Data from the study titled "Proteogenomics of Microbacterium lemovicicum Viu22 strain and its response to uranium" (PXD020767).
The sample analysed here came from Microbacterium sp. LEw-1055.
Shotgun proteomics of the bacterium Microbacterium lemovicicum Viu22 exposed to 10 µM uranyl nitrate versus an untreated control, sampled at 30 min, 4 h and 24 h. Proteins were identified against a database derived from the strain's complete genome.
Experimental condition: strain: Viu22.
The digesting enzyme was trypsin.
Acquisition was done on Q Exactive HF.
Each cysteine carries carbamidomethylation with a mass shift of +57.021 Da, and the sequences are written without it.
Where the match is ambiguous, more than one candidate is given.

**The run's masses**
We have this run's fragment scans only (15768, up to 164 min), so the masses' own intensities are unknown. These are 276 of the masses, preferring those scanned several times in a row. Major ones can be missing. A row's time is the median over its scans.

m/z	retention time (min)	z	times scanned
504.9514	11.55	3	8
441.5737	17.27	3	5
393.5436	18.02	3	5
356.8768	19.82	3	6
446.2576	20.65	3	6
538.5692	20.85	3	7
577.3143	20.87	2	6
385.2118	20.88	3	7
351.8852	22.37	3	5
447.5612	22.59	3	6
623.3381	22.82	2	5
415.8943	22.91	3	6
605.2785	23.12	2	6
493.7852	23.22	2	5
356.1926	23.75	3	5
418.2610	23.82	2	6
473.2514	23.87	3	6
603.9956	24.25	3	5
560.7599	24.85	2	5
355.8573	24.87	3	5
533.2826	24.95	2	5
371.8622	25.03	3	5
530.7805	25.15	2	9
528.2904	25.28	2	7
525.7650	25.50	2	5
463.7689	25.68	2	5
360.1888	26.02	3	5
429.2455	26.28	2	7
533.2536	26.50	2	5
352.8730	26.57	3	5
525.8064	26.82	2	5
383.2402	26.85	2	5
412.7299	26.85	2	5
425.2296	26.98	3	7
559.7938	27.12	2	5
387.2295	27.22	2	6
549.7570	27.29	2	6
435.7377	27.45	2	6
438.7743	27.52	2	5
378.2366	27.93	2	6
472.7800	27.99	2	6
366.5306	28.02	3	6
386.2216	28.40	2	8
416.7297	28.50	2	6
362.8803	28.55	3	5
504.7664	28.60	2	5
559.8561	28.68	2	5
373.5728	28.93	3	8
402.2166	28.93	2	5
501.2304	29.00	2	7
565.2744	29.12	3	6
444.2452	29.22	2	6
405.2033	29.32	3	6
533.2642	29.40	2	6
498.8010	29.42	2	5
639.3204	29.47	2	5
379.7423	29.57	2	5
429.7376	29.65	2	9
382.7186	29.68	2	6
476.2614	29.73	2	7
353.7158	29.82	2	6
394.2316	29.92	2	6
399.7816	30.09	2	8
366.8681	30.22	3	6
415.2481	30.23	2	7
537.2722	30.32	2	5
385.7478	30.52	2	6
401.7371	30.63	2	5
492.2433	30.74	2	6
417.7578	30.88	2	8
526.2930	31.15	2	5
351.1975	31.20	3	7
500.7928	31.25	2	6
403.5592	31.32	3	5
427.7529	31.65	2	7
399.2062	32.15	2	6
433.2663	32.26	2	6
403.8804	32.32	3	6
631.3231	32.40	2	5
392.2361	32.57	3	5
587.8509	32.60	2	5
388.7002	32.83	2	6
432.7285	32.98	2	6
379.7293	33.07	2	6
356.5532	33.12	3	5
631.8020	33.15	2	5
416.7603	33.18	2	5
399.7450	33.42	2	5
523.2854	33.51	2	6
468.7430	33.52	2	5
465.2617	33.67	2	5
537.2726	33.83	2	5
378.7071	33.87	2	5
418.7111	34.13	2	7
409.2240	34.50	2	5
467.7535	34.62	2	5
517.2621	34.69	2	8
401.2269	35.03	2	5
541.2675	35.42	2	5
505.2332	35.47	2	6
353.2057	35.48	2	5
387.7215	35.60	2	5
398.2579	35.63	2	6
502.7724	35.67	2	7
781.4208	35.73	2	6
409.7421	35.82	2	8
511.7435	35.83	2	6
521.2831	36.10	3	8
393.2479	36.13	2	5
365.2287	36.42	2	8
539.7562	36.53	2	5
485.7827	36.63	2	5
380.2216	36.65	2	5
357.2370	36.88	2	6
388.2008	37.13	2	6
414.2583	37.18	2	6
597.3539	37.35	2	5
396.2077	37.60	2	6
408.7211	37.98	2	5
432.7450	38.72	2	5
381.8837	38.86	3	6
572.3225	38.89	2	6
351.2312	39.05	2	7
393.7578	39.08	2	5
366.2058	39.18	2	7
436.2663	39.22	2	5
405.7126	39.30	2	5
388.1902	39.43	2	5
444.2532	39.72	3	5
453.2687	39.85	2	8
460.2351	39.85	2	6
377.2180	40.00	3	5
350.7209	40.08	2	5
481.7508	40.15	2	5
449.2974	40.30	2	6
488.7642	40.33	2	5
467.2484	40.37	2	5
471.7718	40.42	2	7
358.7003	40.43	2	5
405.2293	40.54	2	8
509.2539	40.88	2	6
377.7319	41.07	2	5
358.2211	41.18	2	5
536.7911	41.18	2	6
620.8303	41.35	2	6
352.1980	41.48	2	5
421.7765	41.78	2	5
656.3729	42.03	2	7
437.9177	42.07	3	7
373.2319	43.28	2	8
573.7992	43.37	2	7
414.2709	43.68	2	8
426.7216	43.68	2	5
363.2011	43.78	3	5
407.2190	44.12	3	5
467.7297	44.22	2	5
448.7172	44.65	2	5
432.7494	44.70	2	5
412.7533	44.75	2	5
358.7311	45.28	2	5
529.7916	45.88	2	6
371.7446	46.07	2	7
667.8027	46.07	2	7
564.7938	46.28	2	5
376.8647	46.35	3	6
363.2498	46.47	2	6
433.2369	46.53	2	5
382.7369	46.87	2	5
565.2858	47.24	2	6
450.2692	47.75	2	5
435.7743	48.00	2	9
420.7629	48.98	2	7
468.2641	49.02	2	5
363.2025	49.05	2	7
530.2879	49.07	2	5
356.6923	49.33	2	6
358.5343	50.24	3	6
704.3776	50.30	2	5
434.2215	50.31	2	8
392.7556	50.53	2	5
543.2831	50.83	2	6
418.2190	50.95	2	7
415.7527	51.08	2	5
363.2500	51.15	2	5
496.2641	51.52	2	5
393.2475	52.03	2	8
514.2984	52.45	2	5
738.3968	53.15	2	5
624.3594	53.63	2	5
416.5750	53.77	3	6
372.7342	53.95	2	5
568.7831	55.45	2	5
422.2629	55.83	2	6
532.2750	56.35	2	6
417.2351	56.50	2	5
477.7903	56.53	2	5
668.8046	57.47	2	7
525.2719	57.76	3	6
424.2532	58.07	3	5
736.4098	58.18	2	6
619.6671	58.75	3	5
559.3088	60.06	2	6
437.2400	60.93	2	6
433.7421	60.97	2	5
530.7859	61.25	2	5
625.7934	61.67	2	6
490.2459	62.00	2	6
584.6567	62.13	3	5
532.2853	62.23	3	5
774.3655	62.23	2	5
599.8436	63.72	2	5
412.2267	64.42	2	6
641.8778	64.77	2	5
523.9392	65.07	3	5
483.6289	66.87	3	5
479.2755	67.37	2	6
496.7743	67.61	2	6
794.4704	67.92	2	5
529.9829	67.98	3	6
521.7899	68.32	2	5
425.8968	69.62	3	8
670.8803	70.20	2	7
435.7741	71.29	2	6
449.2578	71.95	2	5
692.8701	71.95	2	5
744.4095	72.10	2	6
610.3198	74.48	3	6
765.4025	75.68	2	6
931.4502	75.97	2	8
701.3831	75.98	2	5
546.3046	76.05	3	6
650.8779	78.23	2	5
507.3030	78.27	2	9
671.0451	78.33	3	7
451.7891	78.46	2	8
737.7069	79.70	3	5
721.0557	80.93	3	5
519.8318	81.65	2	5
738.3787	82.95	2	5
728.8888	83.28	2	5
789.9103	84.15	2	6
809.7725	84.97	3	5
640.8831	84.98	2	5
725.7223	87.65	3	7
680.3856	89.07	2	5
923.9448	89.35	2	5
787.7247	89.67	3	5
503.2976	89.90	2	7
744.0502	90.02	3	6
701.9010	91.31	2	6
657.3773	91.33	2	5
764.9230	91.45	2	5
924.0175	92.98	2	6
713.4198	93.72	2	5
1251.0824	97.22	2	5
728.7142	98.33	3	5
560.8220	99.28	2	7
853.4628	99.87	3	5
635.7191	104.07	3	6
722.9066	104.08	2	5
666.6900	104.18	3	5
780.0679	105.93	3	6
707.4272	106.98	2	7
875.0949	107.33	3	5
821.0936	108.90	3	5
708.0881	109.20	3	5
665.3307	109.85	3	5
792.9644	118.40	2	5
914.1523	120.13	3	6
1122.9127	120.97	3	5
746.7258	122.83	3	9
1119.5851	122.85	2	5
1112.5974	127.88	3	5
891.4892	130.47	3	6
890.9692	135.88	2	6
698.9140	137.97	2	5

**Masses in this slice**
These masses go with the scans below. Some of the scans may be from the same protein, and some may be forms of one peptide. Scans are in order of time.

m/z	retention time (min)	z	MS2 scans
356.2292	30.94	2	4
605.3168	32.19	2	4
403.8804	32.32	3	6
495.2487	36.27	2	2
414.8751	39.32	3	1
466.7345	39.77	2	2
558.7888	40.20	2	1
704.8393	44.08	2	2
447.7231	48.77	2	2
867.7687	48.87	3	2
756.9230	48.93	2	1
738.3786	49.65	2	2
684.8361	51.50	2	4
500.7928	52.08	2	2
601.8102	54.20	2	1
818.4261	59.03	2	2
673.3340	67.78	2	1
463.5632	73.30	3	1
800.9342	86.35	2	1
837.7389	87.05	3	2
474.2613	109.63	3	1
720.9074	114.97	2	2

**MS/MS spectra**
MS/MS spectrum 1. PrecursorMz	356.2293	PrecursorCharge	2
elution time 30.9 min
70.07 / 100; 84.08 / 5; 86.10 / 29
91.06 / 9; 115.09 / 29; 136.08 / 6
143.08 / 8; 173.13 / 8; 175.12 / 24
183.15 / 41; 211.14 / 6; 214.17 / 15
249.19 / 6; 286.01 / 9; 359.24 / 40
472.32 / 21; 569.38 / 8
Fragment annotation:
175.12 → y1 +R
359.24 → y3 +LA
472.32 → y4 +I
569.38 → y5 +P
143.08 → b2 +AA
115.09 → a2
183.15 → int PI-CO
211.14 → int PI
70.07 → P immonium
86.10 → L/I immonium
Candidate peptides:
1. AAPILAR | probable, 95%
Protein: Succinyl-diaminopimelate desuccinylase (MTE01_20880, A0A4Y3QNA4, Microbacterium testaceum)

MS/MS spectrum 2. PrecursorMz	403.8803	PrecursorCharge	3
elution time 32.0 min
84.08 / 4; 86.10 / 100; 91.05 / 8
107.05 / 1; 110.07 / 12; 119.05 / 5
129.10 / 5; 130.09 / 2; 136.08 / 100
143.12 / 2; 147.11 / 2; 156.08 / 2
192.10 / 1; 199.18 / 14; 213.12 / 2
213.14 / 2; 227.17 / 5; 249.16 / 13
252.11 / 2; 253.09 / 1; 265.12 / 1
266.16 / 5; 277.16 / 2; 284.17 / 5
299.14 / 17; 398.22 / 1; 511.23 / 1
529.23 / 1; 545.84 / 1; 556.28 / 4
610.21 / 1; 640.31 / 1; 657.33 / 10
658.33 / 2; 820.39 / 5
Fragment annotation:
147.11 → y1 +K
284.17 → y2 +H
398.22 → y3 +N
556.28 → y5 +GT
657.33 → y6 +T
820.39 → y7 +Y
227.17 → b2 +IL
129.10 → y1-H2O
130.09 → y1-NH3
266.16 → y2-H2O
640.31 → y6-NH3
199.18 → a2
249.16 → int LY-CO
252.11 → int NH
265.12 → int YT
277.16 → int LY
84.08 → K-NH3 immonium
86.10 → L/I immonium
110.07 → H immonium
136.08 → Y immonium
Candidate peptides:
1. ILYYTGTNHK | secure, 99%

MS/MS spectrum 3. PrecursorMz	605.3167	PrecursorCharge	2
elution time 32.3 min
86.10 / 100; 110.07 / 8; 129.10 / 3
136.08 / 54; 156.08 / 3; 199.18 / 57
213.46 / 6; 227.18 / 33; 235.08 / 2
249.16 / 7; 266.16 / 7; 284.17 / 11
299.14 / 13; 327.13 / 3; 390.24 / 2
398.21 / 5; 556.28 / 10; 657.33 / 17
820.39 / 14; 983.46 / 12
Same neutral mass as scan 2, in a different charge state and at about the same time. Recurring here: scan 2's b2, y2, y3, y5, y6 and y7.
Fragment annotation:
284.17 → y2 +HK
398.21 → y3 +N
556.28 → y5 +GT
657.33 → y6 +T
820.39 → y7 +Y
983.46 → y8 +Y
227.18 → b2 +IL
390.24 → b3 +Y
129.10 → y1-H2O
266.16 → y2-H2O
199.18 → a2
299.14 → int YY-CO
327.13 → int YY
86.10 → L/I immonium
110.07 → H immonium
136.08 → Y immonium
Candidate peptides:
1. ILYYTGTNHK | secure, 99%

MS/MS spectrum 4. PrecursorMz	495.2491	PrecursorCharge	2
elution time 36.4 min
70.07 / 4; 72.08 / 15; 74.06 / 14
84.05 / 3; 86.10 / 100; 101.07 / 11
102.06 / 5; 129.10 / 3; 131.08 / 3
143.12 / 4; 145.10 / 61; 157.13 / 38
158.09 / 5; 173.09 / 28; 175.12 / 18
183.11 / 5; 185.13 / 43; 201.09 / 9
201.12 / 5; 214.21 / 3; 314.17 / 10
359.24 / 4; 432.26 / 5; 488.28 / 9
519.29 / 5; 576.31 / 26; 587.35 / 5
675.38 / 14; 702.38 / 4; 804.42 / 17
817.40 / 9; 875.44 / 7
Fragment annotation:
175.12 → y1 +R
359.24 → y3 +AL
488.28 → y4 +E
587.35 → y5 +V
702.38 → y6 +D
817.40 → y7 +D
173.09 → b2 +TA
158.09 → y1-NH3
74.06 → a1
145.10 → a2
201.09 → int EA
72.08 → V immonium
84.05 → E-H2O immonium
86.10 → L/I immonium
102.06 → E immonium
Candidate peptides:
1. TADDVEALR | secure, 99%
Protein: Peroxynitrite isomerase (MTE01_10640, A0A4Y3QJM9, Microbacterium testaceum)
Likely interfering peptide: IAEVGSGLSR (2+), giving b2 185.13, b3 314.17, y4 432.26, y5 519.29, y6 576.31, y7 675.38, y8 804.42

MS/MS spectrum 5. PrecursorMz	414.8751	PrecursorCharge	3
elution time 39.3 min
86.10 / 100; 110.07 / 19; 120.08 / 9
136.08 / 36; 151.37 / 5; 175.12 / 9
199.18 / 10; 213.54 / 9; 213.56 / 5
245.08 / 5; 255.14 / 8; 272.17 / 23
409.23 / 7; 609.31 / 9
Fragment annotation:
175.12 → y1 +R
272.17 → y2 +P
409.23 → y3 +H
609.31 → y5 +AE
255.14 → y2-NH3
199.18 → a2
245.08 → int ED
86.10 → L/I immonium
110.07 → H immonium
136.08 → Y immonium
Candidate peptides:
1. LLEDYAEHPR | probable, 90%
Protein: Multidrug ABC transporter ATPase (RSA3_11640, A0A147F613, Microbacterium testaceum)

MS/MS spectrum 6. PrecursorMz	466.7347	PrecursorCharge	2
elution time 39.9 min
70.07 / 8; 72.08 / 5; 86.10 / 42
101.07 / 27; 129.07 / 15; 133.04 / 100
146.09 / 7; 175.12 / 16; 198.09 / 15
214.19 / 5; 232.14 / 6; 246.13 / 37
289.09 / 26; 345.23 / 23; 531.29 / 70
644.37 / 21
Fragment annotation:
175.12 → y1 +R
232.14 → y2 +G
345.23 → y3 +L
531.29 → y5 +GE
644.37 → y6 +I
129.07 → b2 +GA
289.09 → b3 +C
101.07 → a2
86.10 → L/I immonium
133.04 → C(cam) immonium
Candidate peptides:
1. GACIGELGR | secure, 99%
Protein: Transcription termination/antitermination protein NusA (nusA, A0A147EXU5, Microbacterium testaceum)

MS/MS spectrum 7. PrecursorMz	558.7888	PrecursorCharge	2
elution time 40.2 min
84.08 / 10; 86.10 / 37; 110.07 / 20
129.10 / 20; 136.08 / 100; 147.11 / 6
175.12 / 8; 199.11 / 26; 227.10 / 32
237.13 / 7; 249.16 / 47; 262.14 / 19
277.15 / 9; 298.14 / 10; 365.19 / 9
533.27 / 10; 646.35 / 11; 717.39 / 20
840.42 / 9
Fragment annotation:
147.11 → y1 +K
262.14 → y2 +D
840.42 → y7
277.15 → b2 +YI
129.10 → y1-H2O
249.16 → a2
237.13 → int HV
365.19 → int NIH
84.08 → K-NH3 immonium
86.10 → L/I immonium
110.07 → H immonium
136.08 → Y immonium
Candidate peptides:
1. YINIHVDDK | probable, 90%

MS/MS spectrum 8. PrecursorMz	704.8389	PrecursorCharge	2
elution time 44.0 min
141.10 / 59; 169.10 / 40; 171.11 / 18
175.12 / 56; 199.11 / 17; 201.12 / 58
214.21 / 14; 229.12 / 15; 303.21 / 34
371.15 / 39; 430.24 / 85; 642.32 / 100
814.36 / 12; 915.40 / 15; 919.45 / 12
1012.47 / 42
Fragment annotation:
175.12 → y1 +R
430.24 → y4 +APS
642.32 → y6 +PD
814.36 → y8 +GD
1012.47 → y10 +PT
229.12 → b2 +DI
201.12 → a2
141.10 → int PA-CO
169.10 → int PA
171.11 → int PT-CO
199.11 → int PT
371.15 → int PTGD
Candidate peptides:
1. DIPAPTGDPDAPSR | secure, 99%

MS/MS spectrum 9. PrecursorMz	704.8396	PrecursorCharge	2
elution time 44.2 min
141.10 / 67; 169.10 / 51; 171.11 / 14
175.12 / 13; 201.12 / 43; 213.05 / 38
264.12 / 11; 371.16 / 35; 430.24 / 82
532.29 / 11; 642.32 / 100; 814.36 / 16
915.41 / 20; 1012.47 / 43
Same precursor as scan 8 and at about the same time. The peaks in common include that scan's y1, y4, y6, y8 and y10.
Fragment annotation:
175.12 → y1 +R
430.24 → y4 +APS
642.32 → y6 +PD
814.36 → y8 +GD
915.41 → y9 +T
1012.47 → y10 +P
201.12 → a2
141.10 → int PA-CO
169.10 → int PA
371.16 → int PTGD
Candidate peptides:
1. DIPAPTGDPDAPSR | probable, 90%

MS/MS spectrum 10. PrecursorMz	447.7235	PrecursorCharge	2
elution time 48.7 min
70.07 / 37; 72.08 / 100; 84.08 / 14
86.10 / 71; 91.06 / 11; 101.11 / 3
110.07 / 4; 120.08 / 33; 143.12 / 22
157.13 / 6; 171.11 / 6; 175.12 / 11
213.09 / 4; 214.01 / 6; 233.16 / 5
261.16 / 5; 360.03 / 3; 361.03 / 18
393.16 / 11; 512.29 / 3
Fragment annotation: no ion series assigned
Candidate peptides: unassigned

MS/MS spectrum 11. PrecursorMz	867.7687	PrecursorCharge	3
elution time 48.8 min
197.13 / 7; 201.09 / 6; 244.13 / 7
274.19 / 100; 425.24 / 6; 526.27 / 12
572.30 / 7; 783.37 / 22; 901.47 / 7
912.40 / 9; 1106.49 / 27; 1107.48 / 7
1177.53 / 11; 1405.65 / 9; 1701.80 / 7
Fragment annotation:
274.19 → y2 +VR
526.27 → y4 +HD
783.37 → y7 +GAE
912.40 → y8 +E
1106.49 → y10 +GH
1177.53 → y11 +A
1405.65 → y13 +EV
572.30 → b6
901.47 → b9 +VET
197.13 → int PV
201.09 → int AE
244.13 → int TAA
425.24 → int PVVE
Candidate peptides:
1. KTAAAEVETPVVEVAGHEGAEHDVR | probable, 90%

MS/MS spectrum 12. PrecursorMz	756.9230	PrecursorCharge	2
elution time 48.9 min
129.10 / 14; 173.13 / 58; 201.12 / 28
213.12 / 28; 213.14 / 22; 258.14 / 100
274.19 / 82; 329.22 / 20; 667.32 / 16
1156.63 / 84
Fragment annotation:
274.19 → y2 +VR
1156.63 → y11
201.12 → b2 +TV
258.14 → b3 +G
173.13 → a2
Candidate peptides:
1. TVGVPVSDKVAADVR | probable, 90%

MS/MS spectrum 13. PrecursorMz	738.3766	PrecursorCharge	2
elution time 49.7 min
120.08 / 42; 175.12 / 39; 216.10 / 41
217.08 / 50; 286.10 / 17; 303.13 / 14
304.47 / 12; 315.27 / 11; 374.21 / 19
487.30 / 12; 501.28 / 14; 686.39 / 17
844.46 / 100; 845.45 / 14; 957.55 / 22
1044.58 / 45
Fragment annotation:
175.12 → y1 +R
374.21 → y4 +GAA
487.30 → y5 +I
686.39 → y7 +QA
844.46 → y9 +SA
957.55 → y10 +L
1044.58 → y11 +S
217.08 → b2 +TD
286.10 → b3-H2O
216.10 → int SQ
303.13 → int SQS
Candidate peptides:
1. TDSQSLSAQAIGAAR | secure, 99%

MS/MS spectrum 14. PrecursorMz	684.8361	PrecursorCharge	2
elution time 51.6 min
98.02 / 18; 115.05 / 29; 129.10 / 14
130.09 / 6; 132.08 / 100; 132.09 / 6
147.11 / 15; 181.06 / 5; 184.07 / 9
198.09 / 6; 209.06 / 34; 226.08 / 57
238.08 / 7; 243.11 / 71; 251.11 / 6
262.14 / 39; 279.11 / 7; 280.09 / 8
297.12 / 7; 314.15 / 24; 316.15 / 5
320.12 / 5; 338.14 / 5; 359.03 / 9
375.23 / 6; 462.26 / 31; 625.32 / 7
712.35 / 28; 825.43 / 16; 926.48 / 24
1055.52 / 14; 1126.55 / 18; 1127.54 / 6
Fragment annotation:
147.11 → y1 +K
262.14 → y2 +D
375.23 → y3 +I
462.26 → y4 +S
625.32 → y5 +Y
712.35 → y6 +S
825.43 → y7 +L
926.48 → y8 +T
1055.52 → y9 +E
1126.55 → y10 +A
243.11 → b2 +NQ
314.15 → b3 +A
129.10 → y1-H2O
130.09 → y1-NH3
226.08 → b2-NH3
297.12 → b3-NH3
316.15 → int SID
320.12 → int SYS-H2O
338.14 → int SYS
Candidate peptides:
1. NQAETLSYSIDK | secure, 99%

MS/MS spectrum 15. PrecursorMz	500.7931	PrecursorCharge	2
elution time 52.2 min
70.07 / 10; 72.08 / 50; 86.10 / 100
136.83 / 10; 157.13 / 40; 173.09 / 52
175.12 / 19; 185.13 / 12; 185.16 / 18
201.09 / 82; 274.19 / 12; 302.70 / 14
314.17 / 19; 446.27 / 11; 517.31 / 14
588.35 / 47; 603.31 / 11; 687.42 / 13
Fragment annotation:
175.12 → y1 +R
446.27 → y4 +GLT
517.31 → y5 +A
588.35 → y6 +A
687.42 → y7 +V
201.09 → b2 +AE
314.17 → b3 +L
173.09 → a2
72.08 → V immonium
86.10 → L/I immonium
Candidate peptides:
1. AELVAAGLTR | secure, 99%

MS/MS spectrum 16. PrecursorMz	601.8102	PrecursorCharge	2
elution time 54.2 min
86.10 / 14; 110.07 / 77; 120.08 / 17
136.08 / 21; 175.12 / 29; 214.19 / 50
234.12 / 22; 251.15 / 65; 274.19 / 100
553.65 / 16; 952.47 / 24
Fragment annotation:
175.12 → y1 +R
274.19 → y2 +V
952.47 → y8
251.15 → b2 +LH
86.10 → L/I immonium
110.07 → H immonium
120.08 → F immonium
Candidate peptides:
1. LHTFSDLDVR | probable, 90%

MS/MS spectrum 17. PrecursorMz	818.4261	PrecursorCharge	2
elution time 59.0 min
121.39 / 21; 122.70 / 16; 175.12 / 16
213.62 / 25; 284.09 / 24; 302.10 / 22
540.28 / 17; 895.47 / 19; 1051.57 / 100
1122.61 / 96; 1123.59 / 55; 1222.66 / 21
Fragment annotation:
175.12 → y1 +R
540.28 → y5
895.47 → y8 +VQQ
1051.57 → y10 +GV
1122.61 → y11 +A
302.10 → b3 +EGD
284.09 → b3-H2O
Candidate peptides:
1. EGDIVAGVVQQGPNPR | probable, 90%
Protein: Transcription termination/antitermination protein NusA (nusA, A0A147EXU5, Microbacterium testaceum)

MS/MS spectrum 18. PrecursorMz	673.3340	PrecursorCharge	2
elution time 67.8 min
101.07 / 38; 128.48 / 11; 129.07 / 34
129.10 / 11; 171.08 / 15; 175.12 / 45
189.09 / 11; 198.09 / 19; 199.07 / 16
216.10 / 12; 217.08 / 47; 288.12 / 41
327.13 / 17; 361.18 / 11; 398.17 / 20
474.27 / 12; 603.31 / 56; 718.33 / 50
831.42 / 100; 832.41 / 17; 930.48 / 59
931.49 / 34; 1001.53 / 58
Fragment annotation:
175.12 → y1 +R
361.18 → y3 +GE
474.27 → y4 +I
603.31 → y5 +E
718.33 → y6 +D
831.42 → y7 +L
930.48 → y8 +V
1001.53 → y9 +A
129.07 → b2 +GA
216.10 → b3 +S
198.09 → b3-H2O
327.13 → b4-H2O
398.17 → b5-H2O
101.07 → a2
189.09 → int SE-CO
199.07 → int SE-H2O
217.08 → int SE
288.12 → int ASE
Candidate peptides:
1. GASEAVLDEIGER | secure, 99%

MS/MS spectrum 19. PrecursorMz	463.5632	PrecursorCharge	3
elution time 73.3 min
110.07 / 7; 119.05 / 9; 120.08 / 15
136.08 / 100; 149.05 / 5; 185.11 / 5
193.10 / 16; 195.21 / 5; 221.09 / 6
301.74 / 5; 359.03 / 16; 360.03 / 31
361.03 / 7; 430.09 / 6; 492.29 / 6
Fragment annotation:
492.29 → y4
221.09 → b2 +YG
193.10 → a2
110.07 → H immonium
120.08 → F immonium
136.08 → Y immonium
Candidate peptides:
1. YGYGTFAHGFLR | uncertain, 60%

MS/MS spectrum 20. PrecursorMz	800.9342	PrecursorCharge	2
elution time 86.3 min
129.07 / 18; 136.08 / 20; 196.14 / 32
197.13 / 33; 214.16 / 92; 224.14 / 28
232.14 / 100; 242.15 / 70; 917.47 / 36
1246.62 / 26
Fragment annotation:
232.14 → y2 +GR
917.47 → y9
1246.62 → y12 +ESL
242.15 → b2 +QI
224.14 → b2-H2O
214.16 → a2
Candidate peptides:
1. QIIESLDTAIVADGR | probable, 90%

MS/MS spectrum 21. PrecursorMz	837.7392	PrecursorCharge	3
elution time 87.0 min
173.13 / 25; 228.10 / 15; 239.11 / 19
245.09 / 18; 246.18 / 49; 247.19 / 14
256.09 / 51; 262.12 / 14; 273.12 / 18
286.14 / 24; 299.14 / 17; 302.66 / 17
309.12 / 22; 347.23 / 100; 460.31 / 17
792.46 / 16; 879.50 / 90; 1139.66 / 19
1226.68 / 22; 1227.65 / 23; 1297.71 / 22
Fragment annotation:
246.18 → y2 +VK
347.23 → y3 +T
460.31 → y4 +L
792.46 → y7 +ANF
879.50 → y8 +S
1139.66 → y10 +FL
1226.68 → y11 +S
1297.71 → y12 +A
286.14 → b3 +VAD
239.11 → int TH
245.09 → int PM(ox)
262.12 → int NF
273.12 → int SAN
Candidate peptides:
1. VADGTCPM(ox)THQASFLSANFLTVK | probable, 90%

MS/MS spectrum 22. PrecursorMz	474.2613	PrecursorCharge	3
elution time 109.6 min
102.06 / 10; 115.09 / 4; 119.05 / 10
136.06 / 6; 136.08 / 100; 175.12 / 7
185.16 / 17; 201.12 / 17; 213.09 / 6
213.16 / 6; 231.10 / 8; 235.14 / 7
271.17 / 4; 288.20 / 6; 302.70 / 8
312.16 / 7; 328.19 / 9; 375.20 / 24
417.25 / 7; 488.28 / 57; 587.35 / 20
Fragment annotation:
288.20 → y2 +RL
417.25 → y3 +E
488.28 → y4 +A
587.35 → y5 +V
213.16 → b2 +LV
328.19 → b3 +D
271.17 → y2-NH3
185.16 → a2
213.09 → int TE-H2O
231.10 → int TE
102.06 → E immonium
136.08 → Y immonium
Candidate peptides:
1. LVDLTEYVAERL | secure, 99%
Protein: Glyceraldehyde-3-phosphate dehydrogenase (NS220_03895, A0A147F0M0, Microbacterium testaceum)

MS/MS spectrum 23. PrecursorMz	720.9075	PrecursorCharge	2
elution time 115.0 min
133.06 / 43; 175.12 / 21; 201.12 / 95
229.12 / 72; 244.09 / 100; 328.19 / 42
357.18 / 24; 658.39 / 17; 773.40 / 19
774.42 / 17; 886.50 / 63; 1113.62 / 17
Fragment annotation:
175.12 → y1 +R
658.39 → y6
886.50 → y8 +ID
1113.62 → y10 +NI
229.12 → b2 +DL
328.19 → b3 +V
201.12 → a2
Candidate peptides:
1. DLVNIIDVEAIAR | secure, 99%

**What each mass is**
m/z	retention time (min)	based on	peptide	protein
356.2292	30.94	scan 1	AAPILAR	Succinyl-diaminopimelate desuccinylase (A0A4Y3QNA4)
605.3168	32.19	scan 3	ILYYTGTNHK	-
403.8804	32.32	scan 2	ILYYTGTNHK	-
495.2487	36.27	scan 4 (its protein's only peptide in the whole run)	TADDVEALR	Peroxynitrite isomerase (A0A4Y3QJM9) (rests on one peptide)
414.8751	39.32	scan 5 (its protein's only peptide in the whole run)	LLEDYAEHPR	Multidrug ABC transporter ATPase (A0A147F613) (rests on one peptide)
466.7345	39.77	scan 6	GACIGELGR	nusA
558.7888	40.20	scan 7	YINIHVDDK	-
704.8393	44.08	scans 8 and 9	DIPAPTGDPDAPSR	-
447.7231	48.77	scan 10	unknown	-
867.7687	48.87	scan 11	KTAAAEVETPVVEVAGHEGAEHDVR	-
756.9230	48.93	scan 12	TVGVPVSDKVAADVR	-
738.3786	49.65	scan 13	TDSQSLSAQAIGAAR	-
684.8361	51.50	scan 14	NQAETLSYSIDK	-
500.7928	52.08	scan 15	AELVAAGLTR	-
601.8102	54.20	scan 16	LHTFSDLDVR	-
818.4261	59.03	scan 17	EGDIVAGVVQQGPNPR	nusA
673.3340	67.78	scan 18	GASEAVLDEIGER	-
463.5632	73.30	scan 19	YGYGTFAHGFLR (uncertain)	-
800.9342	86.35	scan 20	QIIESLDTAIVADGR	-
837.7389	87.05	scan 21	VADGTCPM(ox)THQASFLSANFLTVK	-
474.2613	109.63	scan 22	LVDLTEYVAERL	Glyceraldehyde-3-phosphate dehydrogenase (A0A147F0M0)
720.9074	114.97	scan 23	DLVNIIDVEAIAR	-

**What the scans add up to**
- Scans 6 and 17: 2 peptides of Transcription termination/antitermination protein NusA (nusA, A0A147EXU5, Microbacterium testaceum). These scans cover residues 115-130 and 230-238 of its 329 residues.